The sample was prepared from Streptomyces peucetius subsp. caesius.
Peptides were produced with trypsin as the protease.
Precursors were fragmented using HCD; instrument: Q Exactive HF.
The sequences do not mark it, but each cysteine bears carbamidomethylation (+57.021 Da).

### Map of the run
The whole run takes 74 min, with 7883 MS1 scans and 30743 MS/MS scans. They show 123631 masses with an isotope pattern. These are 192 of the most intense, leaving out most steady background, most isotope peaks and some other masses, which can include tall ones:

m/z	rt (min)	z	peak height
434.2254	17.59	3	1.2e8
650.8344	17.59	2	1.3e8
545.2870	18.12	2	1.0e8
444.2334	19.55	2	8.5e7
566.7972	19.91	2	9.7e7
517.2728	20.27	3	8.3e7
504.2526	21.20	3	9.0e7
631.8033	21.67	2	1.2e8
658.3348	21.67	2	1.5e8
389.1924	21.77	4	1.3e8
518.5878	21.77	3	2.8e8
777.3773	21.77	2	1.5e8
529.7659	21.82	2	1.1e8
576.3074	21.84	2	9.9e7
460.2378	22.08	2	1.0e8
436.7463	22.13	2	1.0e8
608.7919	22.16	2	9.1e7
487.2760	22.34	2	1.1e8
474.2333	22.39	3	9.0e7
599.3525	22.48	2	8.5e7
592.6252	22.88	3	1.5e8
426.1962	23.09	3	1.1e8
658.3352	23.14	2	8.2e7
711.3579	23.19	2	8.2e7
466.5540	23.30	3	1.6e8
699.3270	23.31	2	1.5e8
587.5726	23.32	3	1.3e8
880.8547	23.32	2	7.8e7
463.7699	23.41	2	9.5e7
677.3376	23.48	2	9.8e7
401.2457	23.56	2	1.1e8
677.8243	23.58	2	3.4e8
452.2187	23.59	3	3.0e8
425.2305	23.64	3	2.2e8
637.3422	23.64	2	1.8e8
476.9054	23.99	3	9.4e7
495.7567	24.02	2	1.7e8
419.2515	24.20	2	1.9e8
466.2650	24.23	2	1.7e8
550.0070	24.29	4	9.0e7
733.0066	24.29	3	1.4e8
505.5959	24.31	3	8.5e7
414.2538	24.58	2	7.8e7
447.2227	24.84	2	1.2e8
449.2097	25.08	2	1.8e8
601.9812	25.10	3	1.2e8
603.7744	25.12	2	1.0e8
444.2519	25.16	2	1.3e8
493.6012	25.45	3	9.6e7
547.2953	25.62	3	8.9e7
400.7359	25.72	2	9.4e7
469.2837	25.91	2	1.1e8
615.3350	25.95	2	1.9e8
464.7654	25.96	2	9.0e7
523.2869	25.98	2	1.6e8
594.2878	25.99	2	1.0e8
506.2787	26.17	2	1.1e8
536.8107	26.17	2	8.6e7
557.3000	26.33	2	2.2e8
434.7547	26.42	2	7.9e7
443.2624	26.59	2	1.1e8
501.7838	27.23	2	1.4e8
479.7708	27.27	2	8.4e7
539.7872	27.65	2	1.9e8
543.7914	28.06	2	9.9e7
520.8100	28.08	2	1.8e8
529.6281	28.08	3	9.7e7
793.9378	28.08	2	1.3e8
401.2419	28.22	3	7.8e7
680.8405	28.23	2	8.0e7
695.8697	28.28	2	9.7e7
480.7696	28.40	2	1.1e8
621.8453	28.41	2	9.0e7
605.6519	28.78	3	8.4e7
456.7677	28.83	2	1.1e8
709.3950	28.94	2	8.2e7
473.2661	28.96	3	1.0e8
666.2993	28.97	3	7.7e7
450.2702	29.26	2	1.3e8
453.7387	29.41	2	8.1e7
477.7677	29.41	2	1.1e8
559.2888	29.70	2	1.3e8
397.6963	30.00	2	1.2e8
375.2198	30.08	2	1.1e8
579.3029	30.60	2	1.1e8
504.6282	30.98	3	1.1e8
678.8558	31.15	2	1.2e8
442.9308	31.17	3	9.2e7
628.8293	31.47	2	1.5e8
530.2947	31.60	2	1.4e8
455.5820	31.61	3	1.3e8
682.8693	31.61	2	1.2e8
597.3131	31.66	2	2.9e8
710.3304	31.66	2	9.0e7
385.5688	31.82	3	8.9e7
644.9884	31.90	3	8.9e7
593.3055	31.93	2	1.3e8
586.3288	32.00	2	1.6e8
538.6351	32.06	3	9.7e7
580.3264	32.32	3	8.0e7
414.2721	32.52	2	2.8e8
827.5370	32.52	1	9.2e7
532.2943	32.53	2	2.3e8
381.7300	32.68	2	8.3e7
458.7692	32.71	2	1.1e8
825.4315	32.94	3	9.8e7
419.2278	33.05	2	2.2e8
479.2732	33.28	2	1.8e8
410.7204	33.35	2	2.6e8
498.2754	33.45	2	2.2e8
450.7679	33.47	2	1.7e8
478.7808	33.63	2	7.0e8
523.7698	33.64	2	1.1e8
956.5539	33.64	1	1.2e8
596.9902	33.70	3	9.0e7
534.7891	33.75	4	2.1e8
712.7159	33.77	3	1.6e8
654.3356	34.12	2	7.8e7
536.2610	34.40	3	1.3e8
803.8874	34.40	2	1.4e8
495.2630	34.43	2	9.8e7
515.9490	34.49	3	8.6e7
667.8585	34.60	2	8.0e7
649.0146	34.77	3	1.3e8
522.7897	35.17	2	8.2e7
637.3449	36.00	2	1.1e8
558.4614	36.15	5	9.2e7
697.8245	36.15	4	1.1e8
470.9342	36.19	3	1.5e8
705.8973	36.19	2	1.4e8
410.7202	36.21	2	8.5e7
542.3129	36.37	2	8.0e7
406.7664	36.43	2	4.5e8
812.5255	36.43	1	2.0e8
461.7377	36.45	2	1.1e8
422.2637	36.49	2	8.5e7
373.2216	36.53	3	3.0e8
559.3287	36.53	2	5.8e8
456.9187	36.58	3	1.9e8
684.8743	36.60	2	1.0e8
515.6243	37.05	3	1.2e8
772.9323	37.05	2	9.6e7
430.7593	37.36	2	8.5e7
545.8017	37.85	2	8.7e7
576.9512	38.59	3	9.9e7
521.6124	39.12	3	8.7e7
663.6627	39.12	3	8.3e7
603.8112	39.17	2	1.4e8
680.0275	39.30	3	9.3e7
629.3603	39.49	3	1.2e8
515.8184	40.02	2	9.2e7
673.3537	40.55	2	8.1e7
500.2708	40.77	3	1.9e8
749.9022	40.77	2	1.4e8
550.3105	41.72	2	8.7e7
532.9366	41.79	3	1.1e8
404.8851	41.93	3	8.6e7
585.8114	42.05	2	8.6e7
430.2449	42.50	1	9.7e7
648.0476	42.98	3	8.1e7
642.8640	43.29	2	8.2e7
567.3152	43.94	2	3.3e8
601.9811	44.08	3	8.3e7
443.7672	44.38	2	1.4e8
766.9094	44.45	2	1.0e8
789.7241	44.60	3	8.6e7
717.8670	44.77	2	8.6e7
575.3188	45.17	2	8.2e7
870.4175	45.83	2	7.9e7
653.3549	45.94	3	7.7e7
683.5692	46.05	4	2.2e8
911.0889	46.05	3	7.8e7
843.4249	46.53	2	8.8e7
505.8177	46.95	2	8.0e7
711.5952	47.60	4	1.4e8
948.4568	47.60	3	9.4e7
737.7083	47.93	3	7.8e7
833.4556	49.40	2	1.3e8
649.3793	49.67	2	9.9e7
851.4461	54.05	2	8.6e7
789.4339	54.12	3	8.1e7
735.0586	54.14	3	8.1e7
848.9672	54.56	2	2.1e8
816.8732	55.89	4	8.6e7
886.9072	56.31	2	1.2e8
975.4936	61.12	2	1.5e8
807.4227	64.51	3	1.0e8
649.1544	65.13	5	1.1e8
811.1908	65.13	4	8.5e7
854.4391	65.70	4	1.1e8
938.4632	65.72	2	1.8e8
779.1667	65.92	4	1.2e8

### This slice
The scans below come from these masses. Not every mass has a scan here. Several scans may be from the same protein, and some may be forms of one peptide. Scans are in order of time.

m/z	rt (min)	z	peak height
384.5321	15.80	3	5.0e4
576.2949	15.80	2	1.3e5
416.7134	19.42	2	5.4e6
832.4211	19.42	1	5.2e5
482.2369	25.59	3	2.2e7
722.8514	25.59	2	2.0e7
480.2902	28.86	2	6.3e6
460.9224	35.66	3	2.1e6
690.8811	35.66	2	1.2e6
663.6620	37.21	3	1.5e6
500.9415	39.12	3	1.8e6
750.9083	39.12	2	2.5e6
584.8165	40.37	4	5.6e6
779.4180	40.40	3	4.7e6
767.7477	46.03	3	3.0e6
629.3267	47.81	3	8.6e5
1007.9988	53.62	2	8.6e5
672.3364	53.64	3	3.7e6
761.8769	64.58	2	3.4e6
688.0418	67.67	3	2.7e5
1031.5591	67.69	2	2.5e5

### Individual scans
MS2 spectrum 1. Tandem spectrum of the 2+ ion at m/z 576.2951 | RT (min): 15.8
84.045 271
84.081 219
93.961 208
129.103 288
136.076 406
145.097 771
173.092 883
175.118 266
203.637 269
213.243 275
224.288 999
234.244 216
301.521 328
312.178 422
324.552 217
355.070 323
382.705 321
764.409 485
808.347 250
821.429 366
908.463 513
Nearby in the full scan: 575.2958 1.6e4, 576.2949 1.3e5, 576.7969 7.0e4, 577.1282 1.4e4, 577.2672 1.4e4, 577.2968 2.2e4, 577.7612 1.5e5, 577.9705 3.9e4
What each peak is:
mz,ion
175.12,y1
764.41,y7
382.71,y7++
821.43,y8
908.46,y9
173.09,b2
145.10,a2
84.08,imm. K-NH3
136.08,imm. Y
Likeliest peptide: TAASGPYSGGKR
Probability: 90%
Next best: n/a
From: Ferric nitrobindin-like protein (OGH68_16850, A0ABY6I7N0)

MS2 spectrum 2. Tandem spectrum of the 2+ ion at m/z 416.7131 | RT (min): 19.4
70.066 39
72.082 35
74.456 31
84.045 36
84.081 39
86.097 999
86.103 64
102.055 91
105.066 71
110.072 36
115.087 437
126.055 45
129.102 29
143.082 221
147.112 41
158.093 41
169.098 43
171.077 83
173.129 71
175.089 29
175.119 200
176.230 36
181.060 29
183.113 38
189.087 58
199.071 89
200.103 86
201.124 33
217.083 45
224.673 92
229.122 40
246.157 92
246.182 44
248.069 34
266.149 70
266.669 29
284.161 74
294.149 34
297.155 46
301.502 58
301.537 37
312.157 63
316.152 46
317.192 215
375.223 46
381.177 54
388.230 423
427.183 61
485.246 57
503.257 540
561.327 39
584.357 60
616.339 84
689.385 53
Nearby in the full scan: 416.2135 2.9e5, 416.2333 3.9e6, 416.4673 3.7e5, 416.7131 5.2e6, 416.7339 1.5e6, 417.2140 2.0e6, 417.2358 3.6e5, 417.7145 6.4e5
What each peak is:
mz,ion
175.12,y1
246.16,y2
317.19,y3
388.23,y4
503.26,y5
616.34,y6
217.08,b2
158.09,y1-NH3
485.25,y5-H2O
199.07,b2-H2O
312.16,b3-H2O
427.18,b4-H2O
102.06,a1
189.09,a2
173.13,internal SI-CO
183.11,internal SI-H2O
201.12,internal SI
316.15,internal SID
84.05,imm. E-H2O
86.10,imm. L/I
Likeliest peptide: ESIDAAAR
Probability: 99%
Next best: n/a
Looks chimeric with: AAGASVEVK, 2+, precursor 416.23. Ions: b2 143.08, y1 147.11, b3 200.10, y2 246.18, y3 375.22, y5 561.33, y7 689.39

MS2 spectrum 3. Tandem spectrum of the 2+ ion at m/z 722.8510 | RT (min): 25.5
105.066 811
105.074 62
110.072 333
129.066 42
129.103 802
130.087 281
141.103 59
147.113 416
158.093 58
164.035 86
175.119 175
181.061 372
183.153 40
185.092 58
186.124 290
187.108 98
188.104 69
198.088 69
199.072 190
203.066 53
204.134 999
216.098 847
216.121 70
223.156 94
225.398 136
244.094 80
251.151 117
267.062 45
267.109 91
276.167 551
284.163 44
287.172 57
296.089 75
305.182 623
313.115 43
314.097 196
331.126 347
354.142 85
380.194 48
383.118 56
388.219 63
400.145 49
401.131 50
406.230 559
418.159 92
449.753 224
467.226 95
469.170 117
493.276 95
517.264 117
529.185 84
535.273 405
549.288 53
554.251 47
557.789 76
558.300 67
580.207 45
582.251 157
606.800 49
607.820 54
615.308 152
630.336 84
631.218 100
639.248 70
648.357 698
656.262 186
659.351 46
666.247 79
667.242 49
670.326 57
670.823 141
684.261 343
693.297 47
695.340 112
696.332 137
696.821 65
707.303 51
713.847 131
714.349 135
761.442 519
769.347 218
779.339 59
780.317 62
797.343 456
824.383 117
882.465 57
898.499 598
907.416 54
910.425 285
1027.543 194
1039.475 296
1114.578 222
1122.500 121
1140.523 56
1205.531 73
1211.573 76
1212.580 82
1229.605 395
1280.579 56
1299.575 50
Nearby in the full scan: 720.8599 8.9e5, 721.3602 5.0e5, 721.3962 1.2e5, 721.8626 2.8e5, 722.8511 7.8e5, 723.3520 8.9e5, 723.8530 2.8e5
What each peak is:
mz,ion
147.11,y1
204.13,y2
305.18,y3
406.23,y4
535.27,y5
648.36,y6
761.44,y7
898.50,y8
449.75,y8++
1027.54,y9
1114.58,y10
557.79,y10++
1229.61,y11
615.31,y11++
216.10,b2
331.13,b3
418.16,b4
684.26,b6
797.34,b7
910.43,b8
1039.48,b9
1140.52,b10
129.10,y1-H2O
130.09,y1-NH3
186.12,y2-H2O
187.11,y2-NH3
287.17,y3-H2O
388.22,y4-H2O
517.26,y5-H2O
1212.58,y11-NH3
670.33,y12-H2O++
670.82,y12-NH3++
198.09,b2-H2O
199.07,b2-NH3
313.12,b3-H2O
314.10,b3-NH3
400.15,b4-H2O
401.13,b4-NH3
529.19,b5-H2O
666.25,b6-H2O
779.34,b7-H2O
780.32,b7-NH3
1122.50,b10-H2O
1280.58,b12-H2O
188.10,a2
656.26,a6
769.35,a7
713.85,precursor-H2O++
203.07,internal DS
223.16,internal HL-CO
244.09,internal QD
251.15,internal HL
267.11,internal EH
354.14,internal SEH
380.19,internal EHL
467.23,internal SEHL
469.17,internal DSEH
493.28,internal EHLL
110.07,imm. H
714.35,precursor-H2O++ 13C
Likeliest peptide: SQDSEHLLETTGK
Probability: 99%
Next best: n/a

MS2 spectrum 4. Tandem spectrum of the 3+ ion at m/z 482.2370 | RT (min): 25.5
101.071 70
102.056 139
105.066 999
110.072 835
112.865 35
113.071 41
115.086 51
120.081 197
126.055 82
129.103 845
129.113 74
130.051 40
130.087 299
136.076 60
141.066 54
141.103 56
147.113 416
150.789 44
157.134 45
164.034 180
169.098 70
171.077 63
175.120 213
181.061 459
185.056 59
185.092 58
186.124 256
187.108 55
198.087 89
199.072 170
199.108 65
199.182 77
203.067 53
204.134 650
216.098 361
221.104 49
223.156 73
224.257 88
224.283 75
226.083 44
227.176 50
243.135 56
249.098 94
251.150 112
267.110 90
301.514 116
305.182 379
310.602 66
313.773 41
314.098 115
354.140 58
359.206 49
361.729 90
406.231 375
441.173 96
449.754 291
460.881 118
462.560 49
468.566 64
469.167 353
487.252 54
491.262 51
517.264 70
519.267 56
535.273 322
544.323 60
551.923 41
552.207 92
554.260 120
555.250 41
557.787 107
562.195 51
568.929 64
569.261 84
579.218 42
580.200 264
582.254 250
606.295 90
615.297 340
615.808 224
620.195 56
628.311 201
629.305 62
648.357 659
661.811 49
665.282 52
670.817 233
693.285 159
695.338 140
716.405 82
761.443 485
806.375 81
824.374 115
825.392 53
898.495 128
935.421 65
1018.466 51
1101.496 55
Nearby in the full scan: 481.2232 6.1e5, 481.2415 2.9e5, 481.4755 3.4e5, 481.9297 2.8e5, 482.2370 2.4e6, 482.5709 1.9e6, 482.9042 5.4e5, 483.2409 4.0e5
Same neutral mass as scan 3, in a different charge state and at about the same time. Recurring here: that scan's y3, y4, y5, y6, y7, y8, y8++ and y10++.
What each peak is:
mz,ion
147.11,y1
204.13,y2
305.18,y3
406.23,y4
535.27,y5
648.36,y6
761.44,y7
898.50,y8
449.75,y8++
557.79,y10++
216.10,b2
129.10,y1-H2O
130.09,y1-NH3
186.12,y2-H2O
187.11,y2-NH3
517.26,y5-H2O
606.30,y11-H2O++
670.82,y12-NH3++
198.09,b2-H2O
199.07,b2-NH3
314.10,b3-NH3
185.06,internal DS-H2O
199.18,internal LL-CO
203.07,internal DS
223.16,internal HL-CO
227.18,internal LL
243.14,internal LE
249.10,internal EH-H2O
251.15,internal HL
267.11,internal EH
354.14,internal SEH
469.17,internal DSEH
101.07,imm. Q
102.06,imm. E
110.07,imm. H
Likeliest peptide: SQDSEHLLETTGK
Probability: 99%
Next best: n/a

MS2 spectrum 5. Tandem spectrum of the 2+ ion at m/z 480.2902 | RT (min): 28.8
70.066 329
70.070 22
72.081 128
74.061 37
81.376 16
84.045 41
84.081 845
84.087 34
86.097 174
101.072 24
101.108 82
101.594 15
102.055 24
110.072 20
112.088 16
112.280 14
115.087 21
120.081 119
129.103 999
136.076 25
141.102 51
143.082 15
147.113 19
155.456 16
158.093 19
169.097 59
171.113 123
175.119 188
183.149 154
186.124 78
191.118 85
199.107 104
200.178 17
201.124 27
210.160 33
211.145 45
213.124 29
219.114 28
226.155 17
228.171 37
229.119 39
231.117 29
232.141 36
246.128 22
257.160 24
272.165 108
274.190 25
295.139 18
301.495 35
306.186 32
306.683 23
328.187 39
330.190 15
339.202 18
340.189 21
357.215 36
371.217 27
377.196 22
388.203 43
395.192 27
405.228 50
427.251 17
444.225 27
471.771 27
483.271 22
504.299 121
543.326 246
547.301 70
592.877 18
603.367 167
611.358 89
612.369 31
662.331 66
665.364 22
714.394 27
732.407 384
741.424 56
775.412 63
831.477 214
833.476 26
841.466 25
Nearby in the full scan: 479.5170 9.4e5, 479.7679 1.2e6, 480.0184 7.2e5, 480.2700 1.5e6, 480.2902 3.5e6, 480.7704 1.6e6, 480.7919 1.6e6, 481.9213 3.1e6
What each peak is:
mz,ion
175.12,y1
274.19,y2
405.23,y3
504.30,y4
603.37,y5
732.41,y6
831.48,y7
228.17,b2
357.22,b3
158.09,y1-NH3
257.16,y2-NH3
388.20,y3-NH3
714.39,y6-H2O
210.16,b2-H2O
211.15,b2-NH3
339.20,b3-H2O
340.19,b3-NH3
101.11,a1
200.18,a2
471.77,precursor-NH3++
328.19,internal VEV
72.08,imm. V
84.05,imm. E-H2O
84.08,imm. K-NH3
102.06,imm. E
112.09,imm. R-NH3
Likeliest peptide: KVEVVMVR
Probability: 99%
Next best: n/a
From: Ferric nitrobindin-like protein (OGH68_16850, A0ABY6I7N0)

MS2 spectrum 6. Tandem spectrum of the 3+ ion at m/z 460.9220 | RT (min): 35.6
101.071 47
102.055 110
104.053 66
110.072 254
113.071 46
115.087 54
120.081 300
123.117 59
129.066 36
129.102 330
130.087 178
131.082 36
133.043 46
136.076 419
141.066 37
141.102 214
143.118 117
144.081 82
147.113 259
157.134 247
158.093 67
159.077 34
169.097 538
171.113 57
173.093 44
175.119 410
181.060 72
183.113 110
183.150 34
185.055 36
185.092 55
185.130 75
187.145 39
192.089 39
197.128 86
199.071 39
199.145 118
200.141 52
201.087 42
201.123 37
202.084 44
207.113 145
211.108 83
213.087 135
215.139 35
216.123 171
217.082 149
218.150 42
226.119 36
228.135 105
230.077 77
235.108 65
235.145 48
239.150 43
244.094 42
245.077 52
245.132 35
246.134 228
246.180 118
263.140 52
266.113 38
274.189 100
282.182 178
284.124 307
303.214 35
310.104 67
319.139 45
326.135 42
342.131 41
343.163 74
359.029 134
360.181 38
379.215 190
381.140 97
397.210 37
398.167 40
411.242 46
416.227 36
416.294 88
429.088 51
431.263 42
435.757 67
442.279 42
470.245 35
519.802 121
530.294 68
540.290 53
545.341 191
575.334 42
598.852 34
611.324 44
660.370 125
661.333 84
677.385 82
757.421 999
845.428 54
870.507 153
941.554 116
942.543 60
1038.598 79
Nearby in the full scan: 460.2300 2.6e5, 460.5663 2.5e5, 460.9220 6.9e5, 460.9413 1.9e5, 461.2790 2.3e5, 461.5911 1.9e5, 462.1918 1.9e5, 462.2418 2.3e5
What each peak is:
mz,ion
175.12,y1
303.21,y2
545.34,y4
660.37,y5
757.42,y6
379.22,y6++
870.51,y7
435.76,y7++
1038.60,y9
519.80,y9++
228.14,b2
343.16,b3
158.09,y1-NH3
211.11,b2-NH3
326.14,b3-NH3
200.14,a2
282.18,internal PAL
284.12,internal DPA
342.13,internal PDE
397.21,internal DPAL
398.17,internal NDPA
102.06,imm. E
Likeliest peptide: INDPALPDELKR
Probability: 99%
Next best: n/a
From: histidine kinase (OGH68_20600, A0ABY6I9U9)

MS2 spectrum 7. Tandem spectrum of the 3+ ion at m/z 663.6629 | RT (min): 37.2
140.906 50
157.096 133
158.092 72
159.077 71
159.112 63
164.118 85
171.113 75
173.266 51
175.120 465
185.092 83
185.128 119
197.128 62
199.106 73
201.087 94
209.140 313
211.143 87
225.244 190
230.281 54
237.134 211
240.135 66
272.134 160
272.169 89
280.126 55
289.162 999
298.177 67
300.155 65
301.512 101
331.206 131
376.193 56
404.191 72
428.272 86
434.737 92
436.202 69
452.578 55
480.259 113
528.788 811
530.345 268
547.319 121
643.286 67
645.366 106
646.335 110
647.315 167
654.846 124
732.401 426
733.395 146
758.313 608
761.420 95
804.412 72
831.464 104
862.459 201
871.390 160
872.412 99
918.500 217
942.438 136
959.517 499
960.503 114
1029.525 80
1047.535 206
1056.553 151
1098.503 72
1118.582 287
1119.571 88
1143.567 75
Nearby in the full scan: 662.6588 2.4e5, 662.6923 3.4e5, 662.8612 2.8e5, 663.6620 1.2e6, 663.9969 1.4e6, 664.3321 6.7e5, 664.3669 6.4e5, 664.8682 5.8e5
What each peak is:
mz,ion
175.12,y1
331.21,y3
530.35,y5
645.37,y6
732.40,y7
831.46,y8
918.50,y9
1047.54,y10
1118.58,y11
237.13,b2
643.29,b6
758.31,b7
871.39,b8
436.20,b8++
942.44,b9
158.09,y1-NH3
1029.53,y10-H2O
209.14,a2
300.16,internal DIA
Likeliest peptide: HVDAGYDIAESVSDAKGVR
Probability: 99%
Next best: n/a

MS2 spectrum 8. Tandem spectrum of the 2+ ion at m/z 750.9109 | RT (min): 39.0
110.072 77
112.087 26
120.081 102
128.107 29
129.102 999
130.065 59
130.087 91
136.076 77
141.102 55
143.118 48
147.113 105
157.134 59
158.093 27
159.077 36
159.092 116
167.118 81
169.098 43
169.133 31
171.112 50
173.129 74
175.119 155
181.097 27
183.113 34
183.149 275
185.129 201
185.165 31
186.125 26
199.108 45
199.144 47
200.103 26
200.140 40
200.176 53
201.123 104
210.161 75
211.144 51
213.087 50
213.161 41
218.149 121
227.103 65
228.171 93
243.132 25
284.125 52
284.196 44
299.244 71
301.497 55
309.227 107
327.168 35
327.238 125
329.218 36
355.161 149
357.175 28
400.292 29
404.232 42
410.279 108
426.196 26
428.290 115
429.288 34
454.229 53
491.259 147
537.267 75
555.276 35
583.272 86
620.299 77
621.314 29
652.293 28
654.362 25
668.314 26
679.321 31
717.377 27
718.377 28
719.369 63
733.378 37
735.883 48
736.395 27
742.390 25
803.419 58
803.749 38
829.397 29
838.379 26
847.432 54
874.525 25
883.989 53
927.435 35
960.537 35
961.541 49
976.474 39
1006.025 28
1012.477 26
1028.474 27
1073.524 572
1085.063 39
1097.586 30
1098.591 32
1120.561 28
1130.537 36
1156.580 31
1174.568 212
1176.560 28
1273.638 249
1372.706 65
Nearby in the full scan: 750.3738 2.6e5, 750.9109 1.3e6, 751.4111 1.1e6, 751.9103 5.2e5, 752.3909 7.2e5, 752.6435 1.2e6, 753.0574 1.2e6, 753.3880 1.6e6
What each peak is:
mz,ion
147.11,y1
218.15,y2
404.23,y3
491.26,y4
620.30,y5
719.37,y6
847.43,y7
976.47,y8
1073.52,y9
537.27,y9++
1174.57,y10
1273.64,y11
1372.71,y12
228.17,b2
327.24,b3
428.29,b4
1097.59,b10
129.10,y1-H2O
130.09,y1-NH3
200.14,y2-H2O
201.12,y2-NH3
1156.58,y10-H2O
210.16,b2-H2O
211.14,b2-NH3
309.23,b3-H2O
410.28,b4-H2O
200.18,a2
299.24,a3
400.29,a4
742.39,precursor-NH3++
171.11,internal TP-CO
181.10,internal TP-H2O
199.11,internal TP
199.14,internal VV
227.10,internal PE
355.16,internal PEQ
357.18,internal EQV
454.23,internal PEQV
583.27,internal PEQVE
159.09,imm. W
1098.59,b10 13C
Likeliest peptide: KVVTPEQVESWAK
Probability: 99%
Next best: n/a
From: Ferric nitrobindin-like protein (OGH68_16850, A0ABY6I7N0)

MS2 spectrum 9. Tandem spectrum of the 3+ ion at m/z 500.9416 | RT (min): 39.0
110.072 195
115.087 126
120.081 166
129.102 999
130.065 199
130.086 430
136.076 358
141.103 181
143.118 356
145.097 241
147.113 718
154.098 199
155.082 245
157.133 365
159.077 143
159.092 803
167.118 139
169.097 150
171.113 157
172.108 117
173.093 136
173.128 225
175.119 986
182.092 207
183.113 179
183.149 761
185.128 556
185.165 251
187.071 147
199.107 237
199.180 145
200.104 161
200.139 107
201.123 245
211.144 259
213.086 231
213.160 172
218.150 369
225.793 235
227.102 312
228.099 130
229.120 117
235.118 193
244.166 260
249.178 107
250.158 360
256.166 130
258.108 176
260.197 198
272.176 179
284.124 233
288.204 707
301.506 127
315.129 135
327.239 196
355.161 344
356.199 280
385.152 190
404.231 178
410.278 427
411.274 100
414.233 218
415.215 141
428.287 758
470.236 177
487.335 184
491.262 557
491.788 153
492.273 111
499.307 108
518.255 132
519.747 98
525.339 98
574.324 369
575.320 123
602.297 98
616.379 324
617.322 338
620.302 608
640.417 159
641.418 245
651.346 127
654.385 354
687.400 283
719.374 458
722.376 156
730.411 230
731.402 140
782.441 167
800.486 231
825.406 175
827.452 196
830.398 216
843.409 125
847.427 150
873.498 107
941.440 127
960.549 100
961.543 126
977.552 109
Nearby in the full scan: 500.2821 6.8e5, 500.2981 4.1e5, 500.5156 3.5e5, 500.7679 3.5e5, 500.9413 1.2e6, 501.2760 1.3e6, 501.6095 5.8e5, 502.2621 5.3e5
Same neutral mass as scan 8, at another charge and at about the same time. Shared peaks include scan 8's b4, y1, y2, y3, y4, y5, y6 and y7.
What each peak is:
mz,ion
147.11,y1
218.15,y2
404.23,y3
491.26,y4
620.30,y5
719.37,y6
847.43,y7
327.24,b3
428.29,b4
525.34,b5
654.39,b6
782.44,b7
129.10,y1-H2O
130.09,y1-NH3
200.14,y2-H2O
201.12,y2-NH3
602.30,y5-H2O
830.40,y7-NH3
415.22,y7-H2O++
211.14,b2-NH3
410.28,b4-H2O
355.16,internal PEQ
159.09,imm. W
Likeliest peptide: KVVTPEQVESWAK
Probability: 99%
Next best: n/a
From: Ferric nitrobindin-like protein (OGH68_16850, A0ABY6I7N0)

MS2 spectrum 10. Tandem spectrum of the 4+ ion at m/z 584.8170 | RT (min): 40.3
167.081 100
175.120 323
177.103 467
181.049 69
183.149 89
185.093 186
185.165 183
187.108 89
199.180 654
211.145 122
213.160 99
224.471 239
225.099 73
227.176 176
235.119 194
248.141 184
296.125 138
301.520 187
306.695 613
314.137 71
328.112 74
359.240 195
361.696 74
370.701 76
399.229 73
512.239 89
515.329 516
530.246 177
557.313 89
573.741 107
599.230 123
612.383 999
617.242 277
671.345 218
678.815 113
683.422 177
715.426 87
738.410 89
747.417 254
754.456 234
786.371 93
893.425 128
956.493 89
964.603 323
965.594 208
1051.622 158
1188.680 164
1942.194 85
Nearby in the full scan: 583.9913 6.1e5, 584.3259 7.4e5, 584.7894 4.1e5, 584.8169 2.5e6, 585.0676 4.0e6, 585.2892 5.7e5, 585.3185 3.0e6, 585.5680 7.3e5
What each peak is:
mz,ion
175.12,y1
359.24,y3
515.33,y5
612.38,y6
306.70,y6++
683.42,y7
754.46,y8
964.60,y10
1051.62,y11
1188.68,y12
747.42,y15++
227.18,b2
738.41,y15-H2O++
199.18,a2
167.08,internal PS-H2O
183.15,internal LP-CO
185.09,internal PS
211.15,internal LP
225.10,internal HS
235.12,internal PH
296.13,internal PSE-H2O
314.14,internal PSE
530.25,internal PHAHS
617.24,internal PSETSD
Likeliest peptide: ILPSETSDPHAHSPLAAPGVALR
Probability: 99%
Next best: n/a

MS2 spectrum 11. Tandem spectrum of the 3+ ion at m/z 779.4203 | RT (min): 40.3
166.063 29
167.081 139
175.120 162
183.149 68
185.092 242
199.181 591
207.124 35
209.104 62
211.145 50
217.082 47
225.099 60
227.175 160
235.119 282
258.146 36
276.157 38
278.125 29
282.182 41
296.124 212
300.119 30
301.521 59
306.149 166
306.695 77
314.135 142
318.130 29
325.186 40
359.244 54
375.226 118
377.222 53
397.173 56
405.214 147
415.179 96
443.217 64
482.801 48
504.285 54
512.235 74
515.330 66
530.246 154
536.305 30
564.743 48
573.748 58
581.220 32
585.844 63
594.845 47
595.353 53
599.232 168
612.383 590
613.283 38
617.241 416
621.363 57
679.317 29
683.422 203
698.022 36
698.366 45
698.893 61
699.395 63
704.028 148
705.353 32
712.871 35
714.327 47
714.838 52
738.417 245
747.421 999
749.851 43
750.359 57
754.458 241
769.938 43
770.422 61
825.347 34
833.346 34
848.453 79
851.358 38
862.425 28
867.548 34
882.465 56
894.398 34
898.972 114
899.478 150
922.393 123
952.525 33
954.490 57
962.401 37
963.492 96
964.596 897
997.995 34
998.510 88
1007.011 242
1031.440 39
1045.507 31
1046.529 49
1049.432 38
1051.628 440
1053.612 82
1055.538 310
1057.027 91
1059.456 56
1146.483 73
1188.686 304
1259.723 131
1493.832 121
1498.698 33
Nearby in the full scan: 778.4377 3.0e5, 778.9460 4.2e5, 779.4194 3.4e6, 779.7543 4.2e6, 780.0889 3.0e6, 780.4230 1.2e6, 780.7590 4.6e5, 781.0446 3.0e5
Same neutral mass as scan 10, at another charge and at about the same time. The peaks in common include scan 10's y6, y6++, y7, y8, y10, y11, y12 and y15++.
What each peak is:
mz,ion
175.12,y1
359.24,y3
515.33,y5
612.38,y6
306.70,y6++
683.42,y7
754.46,y8
867.55,y9
964.60,y10
482.80,y10++
1051.63,y11
1188.69,y12
594.85,y12++
1259.72,y13
698.89,y14++
1493.83,y15
747.42,y15++
848.45,y17++
898.97,y18++
963.49,y19++
1007.01,y20++
1055.54,y21++
704.03,y21+++
227.18,b2
595.35,y6-NH3
585.84,y12-H2O++
621.36,y13-H2O++
738.42,y15-H2O++
954.49,y19-H2O++
998.00,y20-H2O++
998.51,y20-NH3++
1046.53,y21-H2O++
199.18,a2
167.08,internal PS-H2O
183.15,internal LP-CO
185.09,internal PS
207.12,internal PH-CO
209.10,internal HA
211.15,internal LP
217.08,internal SE
225.10,internal HS
235.12,internal PH
282.18,internal PLA
296.12,internal PSE-H2O
300.12,internal SDP
314.14,internal PSE
318.13,internal SET
325.19,internal APGV
443.22,internal PHAH
530.25,internal PHAHS
617.24,internal PSETSD
699.40,y14++ 13C
899.48,y18++ 13C
Likeliest peptide: ILPSETSDPHAHSPLAAPGVALR
Probability: 99%
Next best: n/a

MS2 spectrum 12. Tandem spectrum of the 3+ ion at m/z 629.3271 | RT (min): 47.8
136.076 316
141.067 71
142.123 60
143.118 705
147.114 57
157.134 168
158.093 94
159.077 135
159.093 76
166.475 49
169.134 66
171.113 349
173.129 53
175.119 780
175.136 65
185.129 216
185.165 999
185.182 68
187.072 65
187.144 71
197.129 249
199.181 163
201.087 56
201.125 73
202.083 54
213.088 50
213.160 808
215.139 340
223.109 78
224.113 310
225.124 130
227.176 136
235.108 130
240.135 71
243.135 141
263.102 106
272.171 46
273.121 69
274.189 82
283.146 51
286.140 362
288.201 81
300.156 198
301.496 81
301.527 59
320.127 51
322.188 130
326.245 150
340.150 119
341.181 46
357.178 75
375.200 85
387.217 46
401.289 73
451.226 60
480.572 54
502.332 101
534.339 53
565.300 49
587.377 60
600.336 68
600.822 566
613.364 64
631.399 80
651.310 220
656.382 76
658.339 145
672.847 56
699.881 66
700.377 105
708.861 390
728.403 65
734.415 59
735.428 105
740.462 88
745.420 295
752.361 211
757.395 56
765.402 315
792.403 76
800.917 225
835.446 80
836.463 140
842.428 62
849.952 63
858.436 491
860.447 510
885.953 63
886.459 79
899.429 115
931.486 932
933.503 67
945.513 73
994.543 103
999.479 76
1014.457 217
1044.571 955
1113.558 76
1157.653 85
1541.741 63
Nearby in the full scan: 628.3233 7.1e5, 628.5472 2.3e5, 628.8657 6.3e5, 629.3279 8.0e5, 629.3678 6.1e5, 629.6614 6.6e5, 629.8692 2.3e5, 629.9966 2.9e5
What each peak is:
mz,ion
175.12,y1
375.20,y3
387.22,y6++
565.30,y9++
600.82,y10++
658.34,y11++
708.86,y12++
765.40,y13++
800.92,y14++
858.44,y15++
171.11,b2
286.14,b3
357.18,b4
1113.56,b11
158.09,y1-NH3
999.48,y8-NH3
792.40,y14-NH3++
143.12,a2
300.16,internal DAL
Likeliest peptide: AVDALTDALNERIEAER
Probability: 99%
Next best: n/a
From: histidine kinase (OGH68_20600, A0ABY6I9U9)

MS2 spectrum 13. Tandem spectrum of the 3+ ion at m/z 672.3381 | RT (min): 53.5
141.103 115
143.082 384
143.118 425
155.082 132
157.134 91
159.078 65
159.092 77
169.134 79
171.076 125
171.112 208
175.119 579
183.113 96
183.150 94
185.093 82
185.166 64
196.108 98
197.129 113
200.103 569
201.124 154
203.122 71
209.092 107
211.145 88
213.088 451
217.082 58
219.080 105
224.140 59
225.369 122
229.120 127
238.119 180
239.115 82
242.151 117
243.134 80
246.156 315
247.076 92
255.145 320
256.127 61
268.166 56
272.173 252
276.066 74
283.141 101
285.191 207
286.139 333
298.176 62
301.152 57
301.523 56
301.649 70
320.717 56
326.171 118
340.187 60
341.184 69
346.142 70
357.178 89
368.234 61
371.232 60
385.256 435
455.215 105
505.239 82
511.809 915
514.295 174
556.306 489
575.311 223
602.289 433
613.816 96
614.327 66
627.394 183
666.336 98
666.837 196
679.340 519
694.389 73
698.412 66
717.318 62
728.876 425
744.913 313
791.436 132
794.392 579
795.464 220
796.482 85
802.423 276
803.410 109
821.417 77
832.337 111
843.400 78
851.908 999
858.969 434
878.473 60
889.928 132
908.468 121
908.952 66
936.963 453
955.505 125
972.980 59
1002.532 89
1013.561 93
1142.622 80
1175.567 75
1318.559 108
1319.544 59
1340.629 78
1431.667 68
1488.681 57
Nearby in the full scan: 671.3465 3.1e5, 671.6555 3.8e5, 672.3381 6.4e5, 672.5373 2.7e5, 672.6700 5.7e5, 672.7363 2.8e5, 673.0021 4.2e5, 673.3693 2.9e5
What each peak is:
mz,ion
175.12,y1
272.17,y2
385.26,y3
514.30,y4
698.41,y6
795.46,y7
955.51,y8
556.31,y9++
613.82,y10++
679.34,y11++
728.88,y12++
794.39,y13++
851.91,y14++
936.96,y16++
143.08,b2
200.10,b3
255.15,y2-NH3
368.23,y3-NH3
1340.63,y11-NH3
843.40,y14-NH3++
666.34,precursor-H2O+++
143.12,internal GL-CO
171.11,internal GL
183.15,internal IP-CO
201.12,internal LD-CO
211.15,internal IP
219.08,internal DM-CO
229.12,internal LD
242.15,internal AGL
243.13,internal IE
247.08,internal DM
286.14,internal GLD
340.19,internal EIP
346.14,internal DMV
357.18,internal AGLD
Likeliest peptide: AAGLDMVMDRCPAIEIPR
Probability: 99%
Next best: n/a

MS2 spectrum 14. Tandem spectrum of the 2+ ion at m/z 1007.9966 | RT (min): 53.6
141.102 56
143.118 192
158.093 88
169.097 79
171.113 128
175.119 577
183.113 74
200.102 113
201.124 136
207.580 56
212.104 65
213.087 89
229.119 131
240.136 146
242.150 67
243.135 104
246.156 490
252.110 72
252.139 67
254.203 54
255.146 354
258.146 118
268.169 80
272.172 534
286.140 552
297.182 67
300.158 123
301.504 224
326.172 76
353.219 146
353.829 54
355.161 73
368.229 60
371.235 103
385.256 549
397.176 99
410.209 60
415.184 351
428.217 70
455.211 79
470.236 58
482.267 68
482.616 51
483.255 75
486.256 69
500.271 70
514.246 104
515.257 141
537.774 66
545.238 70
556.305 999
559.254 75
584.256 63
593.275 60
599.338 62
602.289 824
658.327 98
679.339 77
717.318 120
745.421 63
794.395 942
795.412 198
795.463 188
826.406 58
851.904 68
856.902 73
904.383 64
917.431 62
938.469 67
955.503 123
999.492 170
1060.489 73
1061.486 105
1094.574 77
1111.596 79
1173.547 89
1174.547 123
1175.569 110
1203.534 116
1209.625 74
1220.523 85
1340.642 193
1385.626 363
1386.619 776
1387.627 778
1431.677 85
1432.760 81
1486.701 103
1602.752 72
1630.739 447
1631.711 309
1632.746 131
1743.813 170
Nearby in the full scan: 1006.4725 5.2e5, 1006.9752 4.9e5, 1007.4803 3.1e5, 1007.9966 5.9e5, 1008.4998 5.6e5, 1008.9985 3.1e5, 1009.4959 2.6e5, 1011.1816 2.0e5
Same neutral mass as scan 13, in a different charge state and at about the same time. Recurring here: that scan's y2, y3, y7, y8, y9++, y11++, y13++ and y14++.
What each peak is:
mz,ion
175.12,y1
272.17,y2
385.26,y3
795.46,y7
955.50,y8
1111.60,y9
556.31,y9++
679.34,y11++
794.40,y13++
851.90,y14++
200.10,b3
428.22,b5
559.25,b6
658.33,b7
904.38,b9
1060.49,b10
1220.52,b11
1630.74,b15
1743.81,b16
158.09,y1-NH3
255.15,y2-NH3
368.23,y3-NH3
938.47,y8-NH3
1094.57,y9-NH3
1340.64,y11-NH3
410.21,b5-H2O
1602.75,a15
999.49,precursor-NH3++
242.15,internal AGL
Likeliest peptide: AAGLDMVMDRCPAIEIPR
Probability: 99%
Next best: n/a
Looks chimeric with: IDGIEVPDIEVDDPSGDAR, 2+, precursor 1006.48. Ions: b2 229.12, y2 246.16, b3 286.14, y6 602.29, y7 717.32, y13 1385.63

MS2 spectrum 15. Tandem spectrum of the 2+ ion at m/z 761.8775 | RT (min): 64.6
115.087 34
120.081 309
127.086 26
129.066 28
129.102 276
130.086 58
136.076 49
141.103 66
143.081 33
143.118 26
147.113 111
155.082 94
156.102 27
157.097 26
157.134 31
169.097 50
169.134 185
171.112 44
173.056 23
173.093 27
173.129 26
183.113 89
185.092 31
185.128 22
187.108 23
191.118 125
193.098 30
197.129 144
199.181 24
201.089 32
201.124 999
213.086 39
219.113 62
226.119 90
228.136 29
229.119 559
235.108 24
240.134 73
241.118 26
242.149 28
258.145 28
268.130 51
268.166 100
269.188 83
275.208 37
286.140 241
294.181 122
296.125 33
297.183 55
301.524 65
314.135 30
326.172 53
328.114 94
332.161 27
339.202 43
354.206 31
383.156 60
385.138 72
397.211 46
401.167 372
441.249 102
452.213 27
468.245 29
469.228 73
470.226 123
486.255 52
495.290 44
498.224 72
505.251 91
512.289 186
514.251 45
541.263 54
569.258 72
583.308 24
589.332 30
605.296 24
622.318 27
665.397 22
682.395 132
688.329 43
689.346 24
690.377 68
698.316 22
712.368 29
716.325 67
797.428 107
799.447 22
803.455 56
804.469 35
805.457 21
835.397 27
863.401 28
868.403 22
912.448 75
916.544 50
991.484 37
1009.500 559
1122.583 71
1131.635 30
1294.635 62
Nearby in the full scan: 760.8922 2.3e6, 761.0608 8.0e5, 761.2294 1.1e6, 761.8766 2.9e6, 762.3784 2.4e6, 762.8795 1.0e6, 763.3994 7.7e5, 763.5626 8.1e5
What each peak is:
mz,ion
147.11,y1
294.18,y2
441.25,y3
512.29,y4
682.40,y6
912.45,y8
1009.50,y9
505.25,y9++
1122.58,y10
1294.64,y12
229.12,b2
286.14,b3
401.17,b4
514.25,b5
129.10,y1-H2O
130.09,y1-NH3
991.48,y9-H2O
268.13,b3-H2O
383.16,b4-H2O
201.12,a2
258.15,a3
486.26,a5
143.12,internal LG-CO
157.13,internal IA-CO
171.11,internal LG
173.06,internal GD
185.09,internal PD-CO
185.13,internal IA
191.12,internal AF-CO
213.09,internal PD
219.11,internal AF
242.15,internal GIA
326.17,internal DLP
328.11,internal PDD
385.14,internal PDDG
498.22,internal PDDGI
569.26,internal PDDGIA
120.08,imm. F
Likeliest peptide: DLGDLPDDGIAFFK
Probability: 99%
Next best: n/a
From: Ferric nitrobindin-like protein (OGH68_16850, A0ABY6I7N0)

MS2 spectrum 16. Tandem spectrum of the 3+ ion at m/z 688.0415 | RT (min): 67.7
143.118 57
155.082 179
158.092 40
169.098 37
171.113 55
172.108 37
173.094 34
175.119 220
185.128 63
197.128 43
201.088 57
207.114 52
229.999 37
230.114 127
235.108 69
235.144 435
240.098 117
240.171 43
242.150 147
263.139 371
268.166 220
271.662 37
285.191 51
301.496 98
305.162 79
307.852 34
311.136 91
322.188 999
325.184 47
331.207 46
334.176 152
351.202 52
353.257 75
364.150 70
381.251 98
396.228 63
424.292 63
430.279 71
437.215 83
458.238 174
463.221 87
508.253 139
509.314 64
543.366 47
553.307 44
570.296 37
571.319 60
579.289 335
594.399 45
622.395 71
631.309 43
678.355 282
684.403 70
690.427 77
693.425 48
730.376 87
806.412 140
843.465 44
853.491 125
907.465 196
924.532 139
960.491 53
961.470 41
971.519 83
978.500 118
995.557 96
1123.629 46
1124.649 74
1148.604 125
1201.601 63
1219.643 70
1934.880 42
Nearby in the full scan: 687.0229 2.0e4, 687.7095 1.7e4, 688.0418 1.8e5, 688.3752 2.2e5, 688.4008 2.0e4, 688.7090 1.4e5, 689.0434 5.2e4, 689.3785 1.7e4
What each peak is:
mz,ion
175.12,y1
331.21,y3
430.28,y4
543.37,y5
690.43,y6
853.49,y7
924.53,y8
995.56,y9
1123.63,y10
570.30,b6
158.09,y1-NH3
240.10,b2-H2O
311.14,b3-H2O
230.11,a2
Likeliest peptide: EQAAGLNAALQAAYFIVGVR
Probability: 99%
Next best: n/a
From: Malonic semialdehyde reductase (OGH68_23685, A0ABY6IAY8)

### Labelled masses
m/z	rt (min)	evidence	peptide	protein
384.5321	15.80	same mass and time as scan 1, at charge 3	TAASGPYSGGKR	Ferric nitrobindin-like protein (A0ABY6I7N0)
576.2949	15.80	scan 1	TAASGPYSGGKR	Ferric nitrobindin-like protein (A0ABY6I7N0)
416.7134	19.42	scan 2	ESIDAAAR	-
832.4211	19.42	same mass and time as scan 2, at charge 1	ESIDAAAR	-
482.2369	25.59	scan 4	SQDSEHLLETTGK	-
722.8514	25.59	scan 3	SQDSEHLLETTGK	-
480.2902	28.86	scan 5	KVEVVMVR	Ferric nitrobindin-like protein (A0ABY6I7N0)
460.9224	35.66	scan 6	INDPALPDELKR	histidine kinase (A0ABY6I9U9)
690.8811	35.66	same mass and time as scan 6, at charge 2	INDPALPDELKR	histidine kinase (A0ABY6I9U9)
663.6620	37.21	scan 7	HVDAGYDIAESVSDAKGVR	-
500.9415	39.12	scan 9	KVVTPEQVESWAK	Ferric nitrobindin-like protein (A0ABY6I7N0)
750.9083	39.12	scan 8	KVVTPEQVESWAK	Ferric nitrobindin-like protein (A0ABY6I7N0)
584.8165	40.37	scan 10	ILPSETSDPHAHSPLAAPGVALR	-
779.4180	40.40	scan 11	ILPSETSDPHAHSPLAAPGVALR	-
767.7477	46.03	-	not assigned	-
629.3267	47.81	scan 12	AVDALTDALNERIEAER	histidine kinase (A0ABY6I9U9)
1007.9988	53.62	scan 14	AAGLDMVMDRCPAIEIPR	-
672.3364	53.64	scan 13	AAGLDMVMDRCPAIEIPR	-
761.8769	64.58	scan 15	DLGDLPDDGIAFFK	Ferric nitrobindin-like protein (A0ABY6I7N0)
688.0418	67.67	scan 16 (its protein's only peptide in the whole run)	EQAAGLNAALQAAYFIVGVR	Malonic semialdehyde reductase (A0ABY6IAY8) (rests on one peptide)
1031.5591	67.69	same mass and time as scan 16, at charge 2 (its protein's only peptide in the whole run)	EQAAGLNAALQAAYFIVGVR	Malonic semialdehyde reductase (A0ABY6IAY8) (rests on one peptide)

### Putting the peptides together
- Scans 1, 5, 8, 9 and 15: 4 peptides of Ferric nitrobindin-like protein (OGH68_16850, A0ABY6I7N0). These scans cover residues 85-92, 121-132 and 164-190 of its 190 residues.
- Scans 6 and 12: 2 peptides of histidine kinase (OGH68_20600, A0ABY6I9U9). These scans cover residues 74-85 and 202-218 of its 453 residues.